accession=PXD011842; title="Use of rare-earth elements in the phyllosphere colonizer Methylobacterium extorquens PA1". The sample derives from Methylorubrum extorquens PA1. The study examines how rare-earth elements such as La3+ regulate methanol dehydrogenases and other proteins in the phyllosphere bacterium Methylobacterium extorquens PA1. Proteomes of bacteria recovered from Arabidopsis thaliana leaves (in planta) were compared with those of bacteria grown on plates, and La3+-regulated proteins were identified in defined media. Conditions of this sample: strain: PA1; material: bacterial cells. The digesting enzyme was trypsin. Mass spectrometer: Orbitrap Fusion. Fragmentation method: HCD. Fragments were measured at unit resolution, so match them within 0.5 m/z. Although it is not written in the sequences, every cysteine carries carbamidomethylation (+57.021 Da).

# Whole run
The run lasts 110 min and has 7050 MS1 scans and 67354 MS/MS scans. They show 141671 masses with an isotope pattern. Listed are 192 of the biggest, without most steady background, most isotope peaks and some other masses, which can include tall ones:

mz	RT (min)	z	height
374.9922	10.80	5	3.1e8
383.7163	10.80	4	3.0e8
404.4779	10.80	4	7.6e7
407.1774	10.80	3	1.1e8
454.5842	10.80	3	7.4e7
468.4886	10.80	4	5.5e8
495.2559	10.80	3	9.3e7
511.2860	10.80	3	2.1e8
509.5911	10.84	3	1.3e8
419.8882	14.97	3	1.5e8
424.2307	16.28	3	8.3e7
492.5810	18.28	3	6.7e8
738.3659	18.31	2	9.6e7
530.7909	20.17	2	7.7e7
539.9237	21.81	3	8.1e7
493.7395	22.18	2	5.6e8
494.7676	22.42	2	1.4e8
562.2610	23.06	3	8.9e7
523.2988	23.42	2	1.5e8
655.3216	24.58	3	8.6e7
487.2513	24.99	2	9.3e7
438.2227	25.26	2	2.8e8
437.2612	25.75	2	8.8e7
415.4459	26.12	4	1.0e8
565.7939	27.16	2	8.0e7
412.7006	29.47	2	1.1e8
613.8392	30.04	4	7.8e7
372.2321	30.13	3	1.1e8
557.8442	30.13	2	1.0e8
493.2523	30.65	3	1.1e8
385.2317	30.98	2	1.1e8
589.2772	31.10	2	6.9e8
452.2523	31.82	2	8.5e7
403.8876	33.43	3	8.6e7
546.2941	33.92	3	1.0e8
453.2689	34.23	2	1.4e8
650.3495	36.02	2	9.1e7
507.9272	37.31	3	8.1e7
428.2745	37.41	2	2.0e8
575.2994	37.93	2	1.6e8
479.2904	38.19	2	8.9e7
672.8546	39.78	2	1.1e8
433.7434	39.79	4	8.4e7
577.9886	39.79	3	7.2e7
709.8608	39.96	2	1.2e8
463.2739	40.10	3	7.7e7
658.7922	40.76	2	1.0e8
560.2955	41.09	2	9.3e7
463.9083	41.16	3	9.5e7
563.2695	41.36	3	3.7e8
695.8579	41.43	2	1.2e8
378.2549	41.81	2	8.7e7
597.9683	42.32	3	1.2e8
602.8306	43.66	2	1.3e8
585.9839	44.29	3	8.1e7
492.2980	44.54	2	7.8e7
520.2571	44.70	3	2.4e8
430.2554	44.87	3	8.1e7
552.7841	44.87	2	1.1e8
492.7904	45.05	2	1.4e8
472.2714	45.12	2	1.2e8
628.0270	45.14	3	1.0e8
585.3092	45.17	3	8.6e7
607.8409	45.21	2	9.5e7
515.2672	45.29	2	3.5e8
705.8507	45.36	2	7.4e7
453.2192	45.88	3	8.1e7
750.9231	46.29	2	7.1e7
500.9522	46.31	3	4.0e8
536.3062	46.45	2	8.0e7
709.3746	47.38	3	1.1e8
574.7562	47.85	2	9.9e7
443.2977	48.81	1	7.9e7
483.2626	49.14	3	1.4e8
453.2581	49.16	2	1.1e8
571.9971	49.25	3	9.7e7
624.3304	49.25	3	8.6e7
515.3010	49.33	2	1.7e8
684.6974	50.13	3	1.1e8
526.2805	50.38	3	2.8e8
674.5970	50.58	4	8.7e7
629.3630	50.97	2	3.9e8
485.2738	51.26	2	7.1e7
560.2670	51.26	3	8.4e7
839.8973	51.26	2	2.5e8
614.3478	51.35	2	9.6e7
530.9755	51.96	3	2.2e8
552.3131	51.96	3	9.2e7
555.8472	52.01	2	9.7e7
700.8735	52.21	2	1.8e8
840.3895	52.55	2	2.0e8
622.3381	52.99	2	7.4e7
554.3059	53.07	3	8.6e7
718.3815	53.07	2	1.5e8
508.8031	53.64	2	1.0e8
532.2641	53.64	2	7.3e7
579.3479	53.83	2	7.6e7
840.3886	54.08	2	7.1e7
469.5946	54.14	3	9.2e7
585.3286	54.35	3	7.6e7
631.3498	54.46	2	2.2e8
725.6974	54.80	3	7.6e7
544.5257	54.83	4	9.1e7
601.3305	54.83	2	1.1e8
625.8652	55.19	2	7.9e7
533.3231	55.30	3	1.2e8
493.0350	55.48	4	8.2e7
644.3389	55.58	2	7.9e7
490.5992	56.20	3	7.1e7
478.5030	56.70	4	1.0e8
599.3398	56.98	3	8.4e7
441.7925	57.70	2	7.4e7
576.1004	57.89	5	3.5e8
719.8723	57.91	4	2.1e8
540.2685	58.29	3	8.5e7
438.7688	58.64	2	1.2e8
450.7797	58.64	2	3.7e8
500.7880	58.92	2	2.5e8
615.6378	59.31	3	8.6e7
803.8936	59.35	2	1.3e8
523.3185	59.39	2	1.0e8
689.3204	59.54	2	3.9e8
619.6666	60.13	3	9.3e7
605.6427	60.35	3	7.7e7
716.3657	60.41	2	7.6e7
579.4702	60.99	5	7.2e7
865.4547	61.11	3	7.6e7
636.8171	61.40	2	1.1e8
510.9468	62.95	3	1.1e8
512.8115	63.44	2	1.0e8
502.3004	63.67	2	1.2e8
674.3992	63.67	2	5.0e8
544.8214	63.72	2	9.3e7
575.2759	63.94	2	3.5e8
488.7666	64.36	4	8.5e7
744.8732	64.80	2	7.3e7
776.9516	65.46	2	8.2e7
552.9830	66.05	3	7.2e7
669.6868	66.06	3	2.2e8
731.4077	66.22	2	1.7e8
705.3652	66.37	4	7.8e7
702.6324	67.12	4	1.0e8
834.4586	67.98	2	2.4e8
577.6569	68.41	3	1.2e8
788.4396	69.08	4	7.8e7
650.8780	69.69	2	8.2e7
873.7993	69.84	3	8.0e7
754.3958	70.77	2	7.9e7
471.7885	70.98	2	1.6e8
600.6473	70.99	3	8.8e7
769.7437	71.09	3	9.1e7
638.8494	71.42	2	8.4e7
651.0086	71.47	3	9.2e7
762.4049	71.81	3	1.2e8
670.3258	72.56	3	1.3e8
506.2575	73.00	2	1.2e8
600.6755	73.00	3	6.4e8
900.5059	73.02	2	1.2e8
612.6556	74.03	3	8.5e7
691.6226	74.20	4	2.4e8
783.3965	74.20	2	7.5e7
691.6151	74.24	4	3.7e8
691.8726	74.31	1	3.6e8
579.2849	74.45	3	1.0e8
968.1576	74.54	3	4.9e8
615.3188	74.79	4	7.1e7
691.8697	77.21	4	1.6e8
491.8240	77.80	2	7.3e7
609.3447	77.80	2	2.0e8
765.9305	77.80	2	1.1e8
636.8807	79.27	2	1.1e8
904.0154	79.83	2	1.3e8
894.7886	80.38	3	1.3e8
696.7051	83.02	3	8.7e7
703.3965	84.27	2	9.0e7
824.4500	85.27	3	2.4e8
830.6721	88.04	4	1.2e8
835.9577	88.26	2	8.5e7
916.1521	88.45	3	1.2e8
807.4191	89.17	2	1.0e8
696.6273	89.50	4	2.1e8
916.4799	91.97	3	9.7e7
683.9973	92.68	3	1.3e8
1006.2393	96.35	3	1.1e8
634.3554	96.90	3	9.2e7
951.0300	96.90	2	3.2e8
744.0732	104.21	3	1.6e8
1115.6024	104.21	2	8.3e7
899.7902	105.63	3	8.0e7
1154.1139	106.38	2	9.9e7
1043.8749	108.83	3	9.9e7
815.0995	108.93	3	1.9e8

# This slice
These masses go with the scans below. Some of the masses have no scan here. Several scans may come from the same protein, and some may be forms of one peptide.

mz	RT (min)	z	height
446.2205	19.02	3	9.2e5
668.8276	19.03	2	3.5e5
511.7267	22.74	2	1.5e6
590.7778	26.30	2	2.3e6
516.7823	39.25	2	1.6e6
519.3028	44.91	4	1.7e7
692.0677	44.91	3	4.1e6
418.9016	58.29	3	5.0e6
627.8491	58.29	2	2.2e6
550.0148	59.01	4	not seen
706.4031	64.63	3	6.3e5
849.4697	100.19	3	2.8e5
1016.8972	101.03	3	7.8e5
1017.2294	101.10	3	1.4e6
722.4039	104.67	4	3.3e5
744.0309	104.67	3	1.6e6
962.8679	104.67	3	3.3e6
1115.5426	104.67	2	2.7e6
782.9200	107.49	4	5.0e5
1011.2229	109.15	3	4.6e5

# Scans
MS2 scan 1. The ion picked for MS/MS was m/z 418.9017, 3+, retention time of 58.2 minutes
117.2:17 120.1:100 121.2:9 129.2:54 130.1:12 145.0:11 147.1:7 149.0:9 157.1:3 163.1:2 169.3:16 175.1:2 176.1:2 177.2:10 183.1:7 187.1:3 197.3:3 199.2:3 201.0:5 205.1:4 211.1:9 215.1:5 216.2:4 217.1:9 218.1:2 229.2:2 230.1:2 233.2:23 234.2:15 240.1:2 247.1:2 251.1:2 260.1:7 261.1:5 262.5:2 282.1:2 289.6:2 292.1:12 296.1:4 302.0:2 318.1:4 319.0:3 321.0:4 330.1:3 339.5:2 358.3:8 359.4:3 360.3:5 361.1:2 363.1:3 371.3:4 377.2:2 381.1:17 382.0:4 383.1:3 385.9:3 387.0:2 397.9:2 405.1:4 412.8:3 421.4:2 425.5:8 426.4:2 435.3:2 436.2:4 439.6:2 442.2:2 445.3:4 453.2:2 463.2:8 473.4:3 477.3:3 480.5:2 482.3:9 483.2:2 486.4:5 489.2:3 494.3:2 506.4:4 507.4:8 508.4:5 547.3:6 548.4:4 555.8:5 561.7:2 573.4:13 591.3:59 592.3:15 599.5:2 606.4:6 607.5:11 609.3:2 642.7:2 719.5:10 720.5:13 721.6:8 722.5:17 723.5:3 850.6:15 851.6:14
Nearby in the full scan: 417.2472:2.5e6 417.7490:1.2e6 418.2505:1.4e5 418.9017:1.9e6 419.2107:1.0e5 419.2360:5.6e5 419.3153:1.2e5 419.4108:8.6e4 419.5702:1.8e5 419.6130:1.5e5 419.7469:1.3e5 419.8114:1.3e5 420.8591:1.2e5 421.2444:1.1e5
Fragment matches:
120.1,imm(F)
129.2,y1-H2O
145.0,b2
147.1,y1
217.1,y2-NH3
292.1,b3
381.1,y3 or b7(2+)
405.1,b4
482.3,y8(2+)
494.3,y4
555.8,y9(2+)
591.3,y5
592.3,y5 iso1
719.5,y6
850.6,y7
Best candidate: SGFIMKPLFSK (99%)
Protein: NAD-dependent malic enzyme (dme, A0A1S1P810, Methylorubrum extorquens)

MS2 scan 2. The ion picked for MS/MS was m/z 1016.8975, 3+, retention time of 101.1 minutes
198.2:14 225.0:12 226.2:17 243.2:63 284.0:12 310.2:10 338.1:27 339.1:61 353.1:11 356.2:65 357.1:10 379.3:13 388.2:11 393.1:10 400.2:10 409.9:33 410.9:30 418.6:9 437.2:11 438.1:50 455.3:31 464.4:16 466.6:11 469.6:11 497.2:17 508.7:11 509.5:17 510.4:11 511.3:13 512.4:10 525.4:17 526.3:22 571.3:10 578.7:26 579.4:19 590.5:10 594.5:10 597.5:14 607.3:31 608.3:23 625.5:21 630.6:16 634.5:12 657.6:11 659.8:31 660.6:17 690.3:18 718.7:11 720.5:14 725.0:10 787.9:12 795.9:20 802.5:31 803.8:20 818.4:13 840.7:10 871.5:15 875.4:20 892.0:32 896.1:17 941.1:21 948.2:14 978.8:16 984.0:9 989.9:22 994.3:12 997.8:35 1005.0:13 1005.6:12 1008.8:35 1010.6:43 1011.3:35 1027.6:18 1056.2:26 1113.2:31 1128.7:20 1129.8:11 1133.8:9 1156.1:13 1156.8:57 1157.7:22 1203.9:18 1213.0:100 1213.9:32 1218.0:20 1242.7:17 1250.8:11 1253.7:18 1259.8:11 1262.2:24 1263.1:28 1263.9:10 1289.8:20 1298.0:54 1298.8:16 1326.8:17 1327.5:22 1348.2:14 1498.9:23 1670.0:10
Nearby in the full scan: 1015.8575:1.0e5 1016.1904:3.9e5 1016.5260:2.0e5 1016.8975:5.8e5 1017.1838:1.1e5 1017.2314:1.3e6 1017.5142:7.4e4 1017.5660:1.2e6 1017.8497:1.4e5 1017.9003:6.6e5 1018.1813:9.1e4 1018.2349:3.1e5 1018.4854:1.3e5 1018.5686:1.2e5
Fragment matches:
243.2,b2
356.2,b3
357.1,b3 iso1
455.3,b4
526.3,b5
597.5,a6
625.5,b6
720.5,b7-H2O
875.4,y8
941.1,y19(2+)
1156.1,y24(2+)
1156.8,y11
1157.7,y11 iso1
1213.0,y25(2+)
1250.8,b13-NH3
1262.2,y26(2+)
1298.0,y27(2+)
1326.8,y13
1498.9,y15
Best candidate: QNLVAVLSNGTAVLGLGDIGPLASKPVMEGK (90%)
Protein: NAD-dependent malic enzyme (dme, A0A1S1P810, Methylorubrum extorquens)

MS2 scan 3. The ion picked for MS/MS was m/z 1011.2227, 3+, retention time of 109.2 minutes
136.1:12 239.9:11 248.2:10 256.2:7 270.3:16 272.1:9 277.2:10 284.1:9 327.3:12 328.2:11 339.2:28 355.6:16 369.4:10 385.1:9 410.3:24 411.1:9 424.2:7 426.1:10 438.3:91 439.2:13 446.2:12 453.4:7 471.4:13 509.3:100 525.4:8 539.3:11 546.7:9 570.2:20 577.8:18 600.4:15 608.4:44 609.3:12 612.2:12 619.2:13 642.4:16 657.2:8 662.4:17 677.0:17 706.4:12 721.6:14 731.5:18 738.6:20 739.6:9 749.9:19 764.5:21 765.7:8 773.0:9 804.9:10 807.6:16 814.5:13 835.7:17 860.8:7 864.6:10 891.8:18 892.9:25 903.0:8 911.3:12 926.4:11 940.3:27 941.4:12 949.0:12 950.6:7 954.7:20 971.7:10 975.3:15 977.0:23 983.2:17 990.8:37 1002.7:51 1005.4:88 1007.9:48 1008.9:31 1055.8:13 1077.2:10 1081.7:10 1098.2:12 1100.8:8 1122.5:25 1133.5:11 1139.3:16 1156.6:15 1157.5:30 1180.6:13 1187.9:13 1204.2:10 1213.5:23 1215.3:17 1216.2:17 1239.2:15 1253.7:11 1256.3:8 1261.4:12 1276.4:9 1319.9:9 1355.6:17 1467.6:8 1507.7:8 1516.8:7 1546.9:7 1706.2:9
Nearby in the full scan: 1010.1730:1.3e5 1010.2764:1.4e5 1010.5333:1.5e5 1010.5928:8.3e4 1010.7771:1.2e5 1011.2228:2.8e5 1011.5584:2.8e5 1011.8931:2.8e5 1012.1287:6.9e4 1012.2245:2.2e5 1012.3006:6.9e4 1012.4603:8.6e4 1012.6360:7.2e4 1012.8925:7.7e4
Compared with scan 2, this peptide measures about 17.02 Da lighter. Shared peaks include that scan's y11. Moved by the same mass: scan 2's b3 to 339.2, b4 to 438.3, b5 to 509.3, b6 to 608.4.
Fragment matches:
339.2,b3
410.3,a4
438.3,b4
439.2,b4 iso1
509.3,b5
608.4,b6
609.3,b6 iso1
642.4,y6-H2O
721.6,y14(2+) or b7
749.9,y15(2+)
891.8,y18(2+)
1005.4,prec-H2O(3+)
1055.8,y22(2+)
1156.6,y11
1516.8,b16-NH3
Best candidate: [-17.0265]-QNLVAVLSNGTAVLGLGDIGPLASKPVMEGK (90%)
Protein: NAD-dependent malic enzyme (dme, A0A1S1P810, Methylorubrum extorquens)

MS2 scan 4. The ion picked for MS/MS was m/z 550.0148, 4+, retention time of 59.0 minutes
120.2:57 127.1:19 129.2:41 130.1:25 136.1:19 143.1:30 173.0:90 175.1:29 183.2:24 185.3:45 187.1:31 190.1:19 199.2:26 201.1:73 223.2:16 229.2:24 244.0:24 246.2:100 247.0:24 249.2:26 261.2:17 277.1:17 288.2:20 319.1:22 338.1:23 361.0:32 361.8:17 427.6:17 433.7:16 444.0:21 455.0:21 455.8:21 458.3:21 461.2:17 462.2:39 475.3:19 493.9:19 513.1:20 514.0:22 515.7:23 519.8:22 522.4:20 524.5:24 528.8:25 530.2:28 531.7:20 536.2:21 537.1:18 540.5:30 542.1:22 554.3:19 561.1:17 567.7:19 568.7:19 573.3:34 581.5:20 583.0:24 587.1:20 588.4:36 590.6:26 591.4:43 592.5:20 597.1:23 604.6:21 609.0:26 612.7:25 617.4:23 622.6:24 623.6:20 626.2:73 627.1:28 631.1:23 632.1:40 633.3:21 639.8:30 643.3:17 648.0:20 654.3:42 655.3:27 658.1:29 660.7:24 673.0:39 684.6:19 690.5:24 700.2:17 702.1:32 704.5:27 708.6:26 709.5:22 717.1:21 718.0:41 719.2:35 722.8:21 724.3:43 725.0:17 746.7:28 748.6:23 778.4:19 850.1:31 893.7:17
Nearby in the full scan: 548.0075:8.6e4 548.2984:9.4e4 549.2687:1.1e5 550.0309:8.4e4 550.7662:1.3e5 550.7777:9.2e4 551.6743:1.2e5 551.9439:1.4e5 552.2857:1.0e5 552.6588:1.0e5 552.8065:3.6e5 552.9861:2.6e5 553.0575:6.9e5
Fragment matches:
136.1,imm(Y)
173.0,a2
175.1,y1
201.1,b2
246.2,y2
361.0,y3
462.2,y4
573.3,b9(2+)
591.4,y5
592.5,y5 iso1
704.5,b11(2+)
Best candidate: AELMDRWKDVYAQETDAR (99%)
Protein: NAD-dependent malic enzyme (dme, A0A1S1P810, Methylorubrum extorquens)

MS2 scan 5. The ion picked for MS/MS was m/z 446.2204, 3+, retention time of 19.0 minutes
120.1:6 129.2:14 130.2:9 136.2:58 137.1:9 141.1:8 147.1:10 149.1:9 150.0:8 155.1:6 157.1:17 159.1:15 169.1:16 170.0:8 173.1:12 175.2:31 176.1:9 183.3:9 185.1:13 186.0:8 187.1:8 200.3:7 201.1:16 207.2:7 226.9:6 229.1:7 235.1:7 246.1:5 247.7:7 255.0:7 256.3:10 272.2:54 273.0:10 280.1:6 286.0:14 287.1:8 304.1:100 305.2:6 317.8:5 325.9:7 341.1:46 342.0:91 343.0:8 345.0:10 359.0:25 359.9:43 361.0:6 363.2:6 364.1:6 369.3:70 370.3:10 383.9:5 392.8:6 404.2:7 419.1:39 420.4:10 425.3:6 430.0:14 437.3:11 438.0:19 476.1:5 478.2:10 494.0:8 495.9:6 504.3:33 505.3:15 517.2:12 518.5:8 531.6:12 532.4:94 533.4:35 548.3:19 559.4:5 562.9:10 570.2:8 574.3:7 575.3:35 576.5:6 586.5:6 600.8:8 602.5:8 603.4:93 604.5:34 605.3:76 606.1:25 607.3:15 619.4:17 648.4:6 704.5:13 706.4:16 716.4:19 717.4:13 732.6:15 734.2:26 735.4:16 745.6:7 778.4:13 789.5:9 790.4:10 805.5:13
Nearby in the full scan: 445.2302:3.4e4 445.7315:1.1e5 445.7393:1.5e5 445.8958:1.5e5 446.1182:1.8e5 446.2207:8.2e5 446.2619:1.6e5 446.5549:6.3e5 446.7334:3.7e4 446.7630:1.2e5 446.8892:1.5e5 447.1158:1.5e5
Fragment matches:
136.2,imm(Y)
157.1,y1-H2O
175.2,y1
256.3,b2
304.1,y2
369.3,b3
370.3,b3 iso1
419.1,y3
517.2,b9(2+)
532.4,b4
533.4,b4 iso1
548.3,y4
603.4,b5
604.5,b5 iso1
605.3,y5
606.1,y5 iso1
734.2,y6
789.5,b7
805.5,y7
Best candidate: RVIYAEGEDER (99%)
Protein: NAD-dependent malic enzyme (dme, A0A1S1P810, Methylorubrum extorquens)

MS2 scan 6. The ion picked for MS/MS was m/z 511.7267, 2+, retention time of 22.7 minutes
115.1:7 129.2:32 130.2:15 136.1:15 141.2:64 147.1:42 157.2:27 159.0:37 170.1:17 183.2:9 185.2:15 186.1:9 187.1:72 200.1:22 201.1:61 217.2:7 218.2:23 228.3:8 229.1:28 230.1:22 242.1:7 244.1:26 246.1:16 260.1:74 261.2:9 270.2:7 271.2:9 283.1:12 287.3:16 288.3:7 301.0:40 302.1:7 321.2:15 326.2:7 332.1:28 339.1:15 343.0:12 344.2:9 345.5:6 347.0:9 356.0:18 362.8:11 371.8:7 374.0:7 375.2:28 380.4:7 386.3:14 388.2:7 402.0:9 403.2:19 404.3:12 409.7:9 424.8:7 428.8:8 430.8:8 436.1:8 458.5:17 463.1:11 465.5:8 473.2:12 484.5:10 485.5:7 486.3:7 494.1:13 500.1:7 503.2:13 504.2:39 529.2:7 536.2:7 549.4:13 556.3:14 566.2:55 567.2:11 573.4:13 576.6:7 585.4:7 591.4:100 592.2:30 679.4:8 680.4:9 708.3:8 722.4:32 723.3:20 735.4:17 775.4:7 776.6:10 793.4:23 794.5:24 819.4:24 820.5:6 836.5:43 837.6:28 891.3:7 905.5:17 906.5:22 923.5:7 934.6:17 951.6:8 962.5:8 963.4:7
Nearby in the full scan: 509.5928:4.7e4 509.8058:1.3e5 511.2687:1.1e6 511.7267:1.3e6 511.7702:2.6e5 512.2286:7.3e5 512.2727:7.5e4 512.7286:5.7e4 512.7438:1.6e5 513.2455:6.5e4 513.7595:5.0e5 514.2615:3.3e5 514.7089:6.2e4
Fragment matches:
129.2,y1-H2O
147.1,y1
159.0,a2
187.1,b2
242.1,y2-H2O
260.1,y2
283.1,b3-H2O
301.0,b3
375.2,y3
504.2,y4
591.4,y5
592.2,y5 iso1
722.4,y6
723.3,y6 iso1
836.5,y7
837.6,y7 iso1
Best candidate: ADNMSEDLK (99%)
Protein: NAD-dependent malic enzyme (dme, A0A1S1P810, Methylorubrum extorquens)

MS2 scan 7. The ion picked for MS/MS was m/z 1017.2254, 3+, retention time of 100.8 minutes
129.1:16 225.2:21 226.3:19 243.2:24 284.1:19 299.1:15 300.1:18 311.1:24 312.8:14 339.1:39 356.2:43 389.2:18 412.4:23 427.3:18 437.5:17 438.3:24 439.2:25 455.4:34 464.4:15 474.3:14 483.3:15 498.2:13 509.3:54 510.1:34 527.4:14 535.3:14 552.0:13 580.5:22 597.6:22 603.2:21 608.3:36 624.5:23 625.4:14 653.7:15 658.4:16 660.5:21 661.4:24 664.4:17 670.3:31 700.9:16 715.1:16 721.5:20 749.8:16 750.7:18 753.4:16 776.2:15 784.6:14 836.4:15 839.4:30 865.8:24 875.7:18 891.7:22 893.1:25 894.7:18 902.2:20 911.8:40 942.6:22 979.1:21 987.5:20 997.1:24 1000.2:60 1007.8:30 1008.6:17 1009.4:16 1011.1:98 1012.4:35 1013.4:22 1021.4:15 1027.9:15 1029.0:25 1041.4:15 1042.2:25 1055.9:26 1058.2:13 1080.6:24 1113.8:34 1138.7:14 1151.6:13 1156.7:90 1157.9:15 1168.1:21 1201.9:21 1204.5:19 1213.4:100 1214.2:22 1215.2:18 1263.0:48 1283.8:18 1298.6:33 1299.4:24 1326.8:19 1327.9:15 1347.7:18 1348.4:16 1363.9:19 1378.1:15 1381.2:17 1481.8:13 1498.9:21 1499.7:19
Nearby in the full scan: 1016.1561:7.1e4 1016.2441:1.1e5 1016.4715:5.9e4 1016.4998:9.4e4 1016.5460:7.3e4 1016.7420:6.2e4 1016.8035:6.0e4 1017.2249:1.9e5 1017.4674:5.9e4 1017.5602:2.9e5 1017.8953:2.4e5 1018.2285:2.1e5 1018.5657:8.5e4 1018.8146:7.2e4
Against scan 2, the neutral mass is about 0.98 Da heavier. The peaks in common include scan 2's b2, b3, b4, y8, y11, y13 and y15.
Fragment matches:
129.1,y1-H2O
225.2,b2-H2O
243.2,b2
339.1,b3-NH3
356.2,b3
438.3,b4-NH3 or y8(2+)
455.4,b4
464.4,y4
509.3,b5-NH3
608.3,b6-NH3
660.5,y6
721.5,y14(2+) or b7-NH3
749.8,y15(2+)
875.7,y8
891.7,y18(2+)
1055.9,y22(2+)
1080.6,b11-H2O
1138.7,y11-H2O
1151.6,b12-H2O
1156.7,y11
1157.9,y11 iso1
1213.4,y25(2+) or y12
1263.0,y26(2+)
1298.6,y27(2+)
1326.8,y13
1327.9,y13 iso1
1347.7,y28(2+)
1363.9,b14-H2O
1498.9,y15
1499.7,y15 iso1
Best candidate: QNLVAVLSN[+0.9840]GTAVLGLGDIGPLASKPVMEGK (55%)
Protein: NAD-dependent malic enzyme (dme, A0A1S1P810, Methylorubrum extorquens), if the peptide is right

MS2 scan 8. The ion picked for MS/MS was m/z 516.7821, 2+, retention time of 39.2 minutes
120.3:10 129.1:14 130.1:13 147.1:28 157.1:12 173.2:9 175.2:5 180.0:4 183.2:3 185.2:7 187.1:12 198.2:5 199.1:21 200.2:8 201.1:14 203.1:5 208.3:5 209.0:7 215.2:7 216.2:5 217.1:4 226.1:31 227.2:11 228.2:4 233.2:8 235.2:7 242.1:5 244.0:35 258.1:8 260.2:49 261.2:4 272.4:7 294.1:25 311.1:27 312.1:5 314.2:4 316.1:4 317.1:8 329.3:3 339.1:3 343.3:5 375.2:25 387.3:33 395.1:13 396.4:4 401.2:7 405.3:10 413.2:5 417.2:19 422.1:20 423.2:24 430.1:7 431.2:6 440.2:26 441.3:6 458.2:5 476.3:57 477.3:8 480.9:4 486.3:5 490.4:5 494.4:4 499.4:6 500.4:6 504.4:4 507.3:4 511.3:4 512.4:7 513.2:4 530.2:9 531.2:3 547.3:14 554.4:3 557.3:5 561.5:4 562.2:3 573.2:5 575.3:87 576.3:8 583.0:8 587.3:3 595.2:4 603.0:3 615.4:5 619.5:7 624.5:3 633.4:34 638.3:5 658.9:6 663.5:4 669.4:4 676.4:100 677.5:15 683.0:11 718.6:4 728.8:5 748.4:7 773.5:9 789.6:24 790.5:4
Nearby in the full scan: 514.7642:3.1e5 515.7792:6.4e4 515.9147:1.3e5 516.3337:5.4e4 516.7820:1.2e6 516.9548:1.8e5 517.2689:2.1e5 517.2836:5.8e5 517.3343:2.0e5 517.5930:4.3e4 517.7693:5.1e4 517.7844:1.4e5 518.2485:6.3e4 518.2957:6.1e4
Fragment matches:
129.1,y1-H2O
147.1,y1
226.1,b2-H2O
242.1,y2-H2O
244.0,b2
260.2,y2
339.1,b3-H2O
375.2,y3
395.1,y7(2+)
440.2,b4-H2O
476.3,y4
477.3,y4 iso1
575.3,y5
576.3,y5 iso1
676.4,y6
677.5,y6 iso1
789.6,y7
790.5,y7 iso1
Best candidate: ENITVTDIK (99%)
Protein: NAD-dependent malic enzyme (dme, A0A1S1P810, Methylorubrum extorquens)

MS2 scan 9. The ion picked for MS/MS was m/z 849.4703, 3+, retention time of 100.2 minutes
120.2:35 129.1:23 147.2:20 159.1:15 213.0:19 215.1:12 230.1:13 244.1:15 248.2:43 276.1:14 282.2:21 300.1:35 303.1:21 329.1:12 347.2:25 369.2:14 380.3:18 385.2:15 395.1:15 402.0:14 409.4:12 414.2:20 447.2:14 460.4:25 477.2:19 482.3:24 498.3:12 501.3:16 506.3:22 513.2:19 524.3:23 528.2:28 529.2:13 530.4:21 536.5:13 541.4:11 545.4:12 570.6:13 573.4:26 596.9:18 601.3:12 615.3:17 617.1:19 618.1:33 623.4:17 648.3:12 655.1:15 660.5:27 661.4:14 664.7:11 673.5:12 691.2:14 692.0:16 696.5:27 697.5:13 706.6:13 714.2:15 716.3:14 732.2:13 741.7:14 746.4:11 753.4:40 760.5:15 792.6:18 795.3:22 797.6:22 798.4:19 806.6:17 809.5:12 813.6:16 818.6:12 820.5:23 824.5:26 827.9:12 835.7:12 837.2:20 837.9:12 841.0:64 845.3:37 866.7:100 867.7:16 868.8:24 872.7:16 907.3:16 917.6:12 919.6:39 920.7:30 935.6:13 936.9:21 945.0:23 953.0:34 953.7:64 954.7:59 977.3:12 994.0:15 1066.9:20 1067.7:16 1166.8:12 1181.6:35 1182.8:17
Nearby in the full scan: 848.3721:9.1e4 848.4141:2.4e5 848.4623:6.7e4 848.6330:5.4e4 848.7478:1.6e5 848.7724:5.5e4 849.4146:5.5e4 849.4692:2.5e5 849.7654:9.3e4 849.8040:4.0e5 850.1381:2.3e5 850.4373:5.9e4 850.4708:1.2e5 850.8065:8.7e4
Fragment matches:
120.2,imm(F)
129.1,y1-H2O
147.2,y1
248.2,y2
347.2,y3
460.4,y4
573.4,y5
618.1,b12-H2O(2+)
660.5,y6
661.4,y6 iso1
696.5,b6
697.5,b6 iso1
753.4,b7
797.6,y15(2+)
841.0,y16(2+)
866.7,b8
867.7,b8 iso1
919.6,y9
953.7,b9
1181.6,y11
1182.8,y11 iso1
Best candidate: VIRDVIGLSPDSIDFAGMSLIVTK (99%)
Protein: NAD-dependent malic enzyme (dme, A0A1S1P810, Methylorubrum extorquens)

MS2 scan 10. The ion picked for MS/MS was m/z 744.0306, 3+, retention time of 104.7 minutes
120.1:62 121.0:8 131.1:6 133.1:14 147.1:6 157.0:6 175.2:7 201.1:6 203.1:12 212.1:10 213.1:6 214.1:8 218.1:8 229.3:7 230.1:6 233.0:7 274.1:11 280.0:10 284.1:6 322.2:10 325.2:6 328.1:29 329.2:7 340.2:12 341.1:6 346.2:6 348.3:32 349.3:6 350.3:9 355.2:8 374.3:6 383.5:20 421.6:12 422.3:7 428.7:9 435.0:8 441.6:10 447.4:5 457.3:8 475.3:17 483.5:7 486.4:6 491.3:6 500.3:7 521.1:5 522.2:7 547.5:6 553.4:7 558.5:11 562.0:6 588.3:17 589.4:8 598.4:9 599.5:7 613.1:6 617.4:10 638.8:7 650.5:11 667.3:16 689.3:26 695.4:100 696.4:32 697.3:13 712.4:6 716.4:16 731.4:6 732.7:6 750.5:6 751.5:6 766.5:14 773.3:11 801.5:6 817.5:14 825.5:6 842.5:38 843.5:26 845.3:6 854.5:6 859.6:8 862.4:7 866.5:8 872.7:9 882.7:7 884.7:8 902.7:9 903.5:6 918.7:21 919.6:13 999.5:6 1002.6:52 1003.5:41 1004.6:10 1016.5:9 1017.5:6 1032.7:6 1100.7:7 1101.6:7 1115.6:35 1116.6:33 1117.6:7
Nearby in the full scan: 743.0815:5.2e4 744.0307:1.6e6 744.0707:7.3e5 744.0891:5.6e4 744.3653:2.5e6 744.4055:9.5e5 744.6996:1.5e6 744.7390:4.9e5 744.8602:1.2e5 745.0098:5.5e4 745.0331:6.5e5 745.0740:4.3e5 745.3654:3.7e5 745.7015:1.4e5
Fragment matches:
120.1,imm(F)
203.1,b2
322.2,y2
348.3,y5(2+)
350.3,b3
447.4,b4
558.5,b10(2+) or y8(2+)
598.4,y4
689.3,b6
695.4,y5
696.4,y5 iso1
842.5,y6
843.5,y6 iso1
1002.6,y7
1003.5,y7 iso1
1016.5,b9
1017.5,b9 iso1
1115.6,y8 or b10
Best candidate: SDFPNQVNNVLCFPYIFR (99%)
Protein: NAD-dependent malic enzyme (dme, A0A1S1P810, Methylorubrum extorquens)

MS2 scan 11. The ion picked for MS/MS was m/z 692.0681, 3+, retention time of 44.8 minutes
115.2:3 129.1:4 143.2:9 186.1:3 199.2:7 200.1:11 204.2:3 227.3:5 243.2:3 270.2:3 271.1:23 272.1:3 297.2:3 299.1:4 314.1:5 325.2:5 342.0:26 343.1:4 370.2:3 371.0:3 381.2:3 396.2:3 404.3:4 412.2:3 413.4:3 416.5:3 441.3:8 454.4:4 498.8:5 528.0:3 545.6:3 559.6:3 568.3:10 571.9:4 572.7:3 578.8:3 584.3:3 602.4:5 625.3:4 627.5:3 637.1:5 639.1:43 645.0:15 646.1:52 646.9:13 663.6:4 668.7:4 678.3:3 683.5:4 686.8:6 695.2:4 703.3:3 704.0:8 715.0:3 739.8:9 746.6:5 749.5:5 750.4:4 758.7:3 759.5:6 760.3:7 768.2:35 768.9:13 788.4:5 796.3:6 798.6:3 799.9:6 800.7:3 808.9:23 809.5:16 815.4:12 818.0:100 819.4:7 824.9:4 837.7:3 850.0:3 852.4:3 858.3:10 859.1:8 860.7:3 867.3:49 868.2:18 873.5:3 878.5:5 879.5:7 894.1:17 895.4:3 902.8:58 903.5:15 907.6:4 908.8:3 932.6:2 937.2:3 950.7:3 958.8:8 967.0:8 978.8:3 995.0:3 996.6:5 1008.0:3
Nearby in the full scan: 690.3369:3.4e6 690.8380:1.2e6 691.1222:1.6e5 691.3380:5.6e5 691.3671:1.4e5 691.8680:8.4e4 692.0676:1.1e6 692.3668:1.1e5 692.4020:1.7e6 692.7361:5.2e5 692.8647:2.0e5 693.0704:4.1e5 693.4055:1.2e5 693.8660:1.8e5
Fragment matches:
143.2,b2
271.1,b3
342.0,b4
441.3,b5
568.3,y10(2+)
645.0,y18(3+)
646.1,y12(2+)
768.2,y14(2+)
815.4,b17-H2O(2+) or b17-NH3(2+)
858.3,y16-H2O(2+)
867.3,y16(2+)
902.8,y17(2+)
907.6,y8
967.0,y18(2+)
Best candidate: AAQAVVEDGVARPILVGRPR (99%)
Protein: NAD-dependent malic enzyme (dme, A0A1S1P810, Methylorubrum extorquens)

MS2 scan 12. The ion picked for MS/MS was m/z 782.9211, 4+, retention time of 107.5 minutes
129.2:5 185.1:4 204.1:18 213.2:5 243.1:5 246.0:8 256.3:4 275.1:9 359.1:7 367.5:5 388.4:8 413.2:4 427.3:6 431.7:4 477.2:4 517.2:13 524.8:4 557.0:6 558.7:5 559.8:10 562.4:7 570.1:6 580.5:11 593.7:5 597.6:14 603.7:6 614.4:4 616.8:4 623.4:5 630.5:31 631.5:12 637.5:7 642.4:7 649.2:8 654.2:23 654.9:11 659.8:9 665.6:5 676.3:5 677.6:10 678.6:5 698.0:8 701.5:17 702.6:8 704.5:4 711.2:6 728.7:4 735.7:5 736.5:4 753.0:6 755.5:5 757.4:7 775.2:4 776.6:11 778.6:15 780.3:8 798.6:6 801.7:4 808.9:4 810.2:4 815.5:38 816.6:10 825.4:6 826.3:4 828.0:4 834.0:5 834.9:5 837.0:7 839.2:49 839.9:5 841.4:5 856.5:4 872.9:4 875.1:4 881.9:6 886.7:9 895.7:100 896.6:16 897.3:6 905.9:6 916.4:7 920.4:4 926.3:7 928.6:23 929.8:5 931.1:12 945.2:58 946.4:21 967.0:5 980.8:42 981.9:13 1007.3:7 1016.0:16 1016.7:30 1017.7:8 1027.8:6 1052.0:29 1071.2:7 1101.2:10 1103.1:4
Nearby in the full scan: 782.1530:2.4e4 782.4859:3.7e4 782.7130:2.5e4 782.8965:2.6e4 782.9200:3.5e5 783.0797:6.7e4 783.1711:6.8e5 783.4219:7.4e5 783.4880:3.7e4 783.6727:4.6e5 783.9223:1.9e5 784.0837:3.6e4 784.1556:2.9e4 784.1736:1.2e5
Fragment matches:
204.1,y2
246.0,b2
275.1,y3
359.1,b3
388.4,y4
517.2,y5
559.8,b15(3+)
597.6,b16(3+)
630.5,y6
631.5,y6 iso1
654.2,b18(3+)
701.5,y7
702.6,y7 iso1
778.6,prec-H2O(4+)
815.5,y8
816.6,y8 iso1
839.2,b15(2+)
886.7,b16-H2O(2+)
895.7,b16(2+)
928.6,y9
945.2,b17(2+)
980.8,b18(2+)
1016.0,b19(2+)
1027.8,y10
1101.2,b21(2+)
Best candidate: MNIPVFHDDQHGTAIIVAAAVLNALELAGK (99%)
Protein: NAD-dependent malic enzyme (dme, A0A1S1P810, Methylorubrum extorquens)

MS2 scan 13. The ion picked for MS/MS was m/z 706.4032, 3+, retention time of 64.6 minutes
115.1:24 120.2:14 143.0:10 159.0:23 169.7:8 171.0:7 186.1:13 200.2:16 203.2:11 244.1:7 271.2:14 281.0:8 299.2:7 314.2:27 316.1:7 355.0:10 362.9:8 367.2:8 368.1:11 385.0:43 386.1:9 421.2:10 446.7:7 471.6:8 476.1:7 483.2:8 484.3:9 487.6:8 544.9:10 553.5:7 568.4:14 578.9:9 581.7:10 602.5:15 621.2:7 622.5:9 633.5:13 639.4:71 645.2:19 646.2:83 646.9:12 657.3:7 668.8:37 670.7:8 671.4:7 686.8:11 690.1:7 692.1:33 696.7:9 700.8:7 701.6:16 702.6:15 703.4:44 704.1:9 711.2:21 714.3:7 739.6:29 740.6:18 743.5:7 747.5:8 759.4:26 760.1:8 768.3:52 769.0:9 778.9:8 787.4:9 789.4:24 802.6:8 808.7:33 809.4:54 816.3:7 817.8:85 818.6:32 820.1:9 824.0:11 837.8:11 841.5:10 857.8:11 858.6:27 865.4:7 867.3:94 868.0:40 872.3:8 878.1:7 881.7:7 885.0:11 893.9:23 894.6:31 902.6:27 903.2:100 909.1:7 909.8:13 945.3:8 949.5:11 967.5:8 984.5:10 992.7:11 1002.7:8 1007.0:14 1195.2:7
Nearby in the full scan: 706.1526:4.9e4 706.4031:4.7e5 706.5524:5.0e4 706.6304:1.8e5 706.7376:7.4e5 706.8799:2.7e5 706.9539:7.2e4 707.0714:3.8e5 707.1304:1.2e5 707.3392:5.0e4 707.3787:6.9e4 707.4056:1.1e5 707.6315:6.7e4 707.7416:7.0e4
Fragment matches:
115.1,b1
186.1,b2
314.2,b3
367.2,b4-H2O
368.1,b4-NH3
385.0,b4
386.1,b4 iso1
484.3,b5
646.2,y12(2+)
668.8,y19(3+)
703.4,y13(2+)
711.2,b14(2+)
768.3,y14(2+)
809.4,b8-H2O
817.8,y15(2+)
867.3,y16(2+)
902.6,y17(2+)
Best candidate: [+43.0058]-AAQAVVEDGVARPILVGRPR (40%)
Protein: NAD-dependent malic enzyme (dme, A0A1S1P810, Methylorubrum extorquens), if the peptide is right

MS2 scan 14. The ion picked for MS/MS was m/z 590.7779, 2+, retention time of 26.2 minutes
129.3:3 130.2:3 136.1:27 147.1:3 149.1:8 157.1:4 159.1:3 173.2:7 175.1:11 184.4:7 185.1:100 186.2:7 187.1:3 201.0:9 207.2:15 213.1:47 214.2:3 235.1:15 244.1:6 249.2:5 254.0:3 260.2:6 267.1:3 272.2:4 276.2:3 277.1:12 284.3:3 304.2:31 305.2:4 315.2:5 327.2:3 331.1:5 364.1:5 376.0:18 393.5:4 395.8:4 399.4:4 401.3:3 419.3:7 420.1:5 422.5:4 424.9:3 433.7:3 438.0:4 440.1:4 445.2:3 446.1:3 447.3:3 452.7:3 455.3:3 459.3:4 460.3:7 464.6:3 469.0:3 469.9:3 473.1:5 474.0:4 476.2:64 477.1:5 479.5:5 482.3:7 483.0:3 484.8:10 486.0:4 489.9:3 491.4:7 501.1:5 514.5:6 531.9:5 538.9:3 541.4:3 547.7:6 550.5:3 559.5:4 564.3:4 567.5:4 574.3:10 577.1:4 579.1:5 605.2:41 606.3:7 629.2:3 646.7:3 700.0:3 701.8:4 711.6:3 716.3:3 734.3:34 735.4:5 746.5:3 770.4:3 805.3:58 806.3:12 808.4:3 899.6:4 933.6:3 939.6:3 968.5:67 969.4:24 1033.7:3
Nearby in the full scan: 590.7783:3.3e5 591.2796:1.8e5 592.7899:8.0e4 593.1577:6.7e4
Relative to scan 5, the neutral mass is about 156.10 Da lighter. Shared peaks include that scan's y1, y2, y5, y6 and y7. Moved by the same mass: scan 5's b3 to 213.1 (b2 here).
Fragment matches:
136.1,imm(Y)
157.1,y1-H2O
175.1,y1
185.1,a2
213.1,b2
304.2,y2
484.8,y8(2+)
605.2,y5
606.3,y5 iso1
716.3,y6-H2O
734.3,y6
735.4,y6 iso1
805.3,y7
806.3,y7 iso1
968.5,y8
969.4,y8 iso1
Best candidate: VIYAEGEDER (98%)
Protein: NAD-dependent malic enzyme (dme, A0A1S1P810, Methylorubrum extorquens)

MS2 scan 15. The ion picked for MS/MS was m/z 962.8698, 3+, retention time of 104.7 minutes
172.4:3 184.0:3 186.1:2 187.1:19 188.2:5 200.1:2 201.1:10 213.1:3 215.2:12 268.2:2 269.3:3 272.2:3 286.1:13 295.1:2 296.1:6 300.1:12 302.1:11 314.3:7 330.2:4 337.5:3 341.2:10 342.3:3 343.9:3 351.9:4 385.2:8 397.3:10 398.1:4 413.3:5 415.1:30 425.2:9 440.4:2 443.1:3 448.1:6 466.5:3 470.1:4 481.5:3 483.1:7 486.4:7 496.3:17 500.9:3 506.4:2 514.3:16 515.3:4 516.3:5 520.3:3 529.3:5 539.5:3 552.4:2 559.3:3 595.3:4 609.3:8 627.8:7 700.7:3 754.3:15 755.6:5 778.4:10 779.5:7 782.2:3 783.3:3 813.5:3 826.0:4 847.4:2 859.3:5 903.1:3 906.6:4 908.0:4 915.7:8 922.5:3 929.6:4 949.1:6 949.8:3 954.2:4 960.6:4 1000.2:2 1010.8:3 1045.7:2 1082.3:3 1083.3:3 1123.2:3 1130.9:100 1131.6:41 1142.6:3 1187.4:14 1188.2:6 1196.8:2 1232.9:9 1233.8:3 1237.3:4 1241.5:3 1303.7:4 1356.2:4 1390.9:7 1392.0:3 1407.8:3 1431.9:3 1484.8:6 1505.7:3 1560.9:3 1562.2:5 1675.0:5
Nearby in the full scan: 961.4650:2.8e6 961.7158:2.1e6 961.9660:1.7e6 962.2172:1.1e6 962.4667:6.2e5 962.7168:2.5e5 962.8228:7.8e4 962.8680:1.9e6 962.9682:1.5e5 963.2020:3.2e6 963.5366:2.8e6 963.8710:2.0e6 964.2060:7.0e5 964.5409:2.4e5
Fragment matches:
187.1,a2
215.2,b2
286.1,b3
341.2,y5(2+)
397.3,b4-H2O
415.1,b4
496.3,b5-H2O
514.3,b5
515.3,b5 iso1
552.4,y4
609.3,b6-H2O
754.3,y22(3+)
778.4,y6
779.5,y6 iso1
906.6,y7
960.6,y18(2+)
1082.3,y21(2+)
1130.9,y22(2+)
1187.4,y23(2+)
1232.9,y11
1233.8,y11 iso1
1303.7,y12
1390.9,y13
1392.0,y13 iso1
1560.9,y15
Best candidate: TLAEVIPGADVFIGLSAGGVLKPEYLEK (99%)
Protein: NAD-dependent malic enzyme (dme, A0A1S1P810, Methylorubrum extorquens)

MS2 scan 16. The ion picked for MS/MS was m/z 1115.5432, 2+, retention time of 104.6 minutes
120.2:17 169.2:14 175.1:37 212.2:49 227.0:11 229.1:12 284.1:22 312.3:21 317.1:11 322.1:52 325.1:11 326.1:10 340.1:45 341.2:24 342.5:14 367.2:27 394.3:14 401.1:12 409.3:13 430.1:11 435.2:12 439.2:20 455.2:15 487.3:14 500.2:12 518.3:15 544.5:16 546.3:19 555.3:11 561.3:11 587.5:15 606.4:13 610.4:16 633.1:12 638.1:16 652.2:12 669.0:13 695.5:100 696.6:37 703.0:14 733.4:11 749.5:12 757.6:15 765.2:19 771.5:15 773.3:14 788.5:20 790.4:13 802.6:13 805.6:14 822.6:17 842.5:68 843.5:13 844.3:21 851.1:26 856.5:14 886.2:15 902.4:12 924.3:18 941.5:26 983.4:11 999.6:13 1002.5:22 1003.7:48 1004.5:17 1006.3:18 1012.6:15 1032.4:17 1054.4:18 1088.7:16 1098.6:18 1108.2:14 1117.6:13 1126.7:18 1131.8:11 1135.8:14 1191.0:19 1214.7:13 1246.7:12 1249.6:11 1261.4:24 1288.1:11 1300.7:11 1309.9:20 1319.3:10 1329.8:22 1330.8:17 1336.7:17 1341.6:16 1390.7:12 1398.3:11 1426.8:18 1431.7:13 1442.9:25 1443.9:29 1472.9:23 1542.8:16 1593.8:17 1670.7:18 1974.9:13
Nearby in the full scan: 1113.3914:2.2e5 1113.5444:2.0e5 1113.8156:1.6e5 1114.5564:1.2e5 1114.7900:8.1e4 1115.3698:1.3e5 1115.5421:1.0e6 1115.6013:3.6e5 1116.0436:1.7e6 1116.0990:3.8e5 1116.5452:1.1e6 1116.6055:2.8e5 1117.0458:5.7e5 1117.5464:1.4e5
Same neutral mass as scan 10, in a different charge state and at about the same time. Shared peaks include that scan's y5, y6 and y7.
Fragment matches:
120.2,imm(F)
175.1,y1 or a2
322.1,y2 or a3
435.2,y3
561.3,b5
695.5,y5
696.6,y5 iso1
771.5,b7-NH3 or y12(2+)
788.5,b7
842.5,y6
843.5,y6 iso1
902.4,b8
1002.5,y7
1098.6,y8-NH3 or b10-NH3
1214.7,y9
1442.9,y11
Best candidate: SDFPNQVNNVLCFPYIFR (99%)
Protein: NAD-dependent malic enzyme (dme, A0A1S1P810, Methylorubrum extorquens)

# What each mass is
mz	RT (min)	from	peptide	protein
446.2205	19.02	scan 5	RVIYAEGEDER	dme
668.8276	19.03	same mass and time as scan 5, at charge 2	RVIYAEGEDER	dme
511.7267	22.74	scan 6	ADNMSEDLK	dme
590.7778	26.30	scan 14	VIYAEGEDER	dme
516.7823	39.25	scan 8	ENITVTDIK	dme
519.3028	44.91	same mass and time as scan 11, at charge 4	AAQAVVEDGVARPILVGRPR	dme
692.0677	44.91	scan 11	AAQAVVEDGVARPILVGRPR	dme
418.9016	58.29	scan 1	SGFIMKPLFSK	dme
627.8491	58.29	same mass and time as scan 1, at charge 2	SGFIMKPLFSK	dme
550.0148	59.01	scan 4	AELMDRWKDVYAQETDAR	dme
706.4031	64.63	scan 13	[+43.0058]-AAQAVVEDGVARPILVGRPR (only a guess)	dme, if the peptide is right
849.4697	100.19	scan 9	VIRDVIGLSPDSIDFAGMSLIVTK	dme
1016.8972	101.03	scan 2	QNLVAVLSNGTAVLGLGDIGPLASKPVMEGK	dme
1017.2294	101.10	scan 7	QNLVAVLSN[+0.9840]GTAVLGLGDIGPLASKPVMEGK (uncertain)	dme, if the peptide is right
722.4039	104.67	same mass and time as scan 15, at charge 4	TLAEVIPGADVFIGLSAGGVLKPEYLEK	dme
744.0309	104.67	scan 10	SDFPNQVNNVLCFPYIFR	dme
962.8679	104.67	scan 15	TLAEVIPGADVFIGLSAGGVLKPEYLEK	dme
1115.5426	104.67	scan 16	SDFPNQVNNVLCFPYIFR	dme
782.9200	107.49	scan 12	MNIPVFHDDQHGTAIIVAAAVLNALELAGK	dme
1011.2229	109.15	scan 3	[-17.0265]-QNLVAVLSNGTAVLGLGDIGPLASKPVMEGK	dme

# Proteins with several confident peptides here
- Scans 1, 2, 3, 4, 5, 6, 8, 9, 10, 11, 12, 14, 15 and 16: 12 peptides of NAD-dependent malic enzyme (dme, A0A1S1P810, Methylorubrum extorquens). These scans cover residues 2-10, 68-98, 158-187, 218-226, 234-279, 315-332, 430-440, 447-457, 461-480 and 569-592 of its 777 residues. Scans 7 and 13 may belong here too.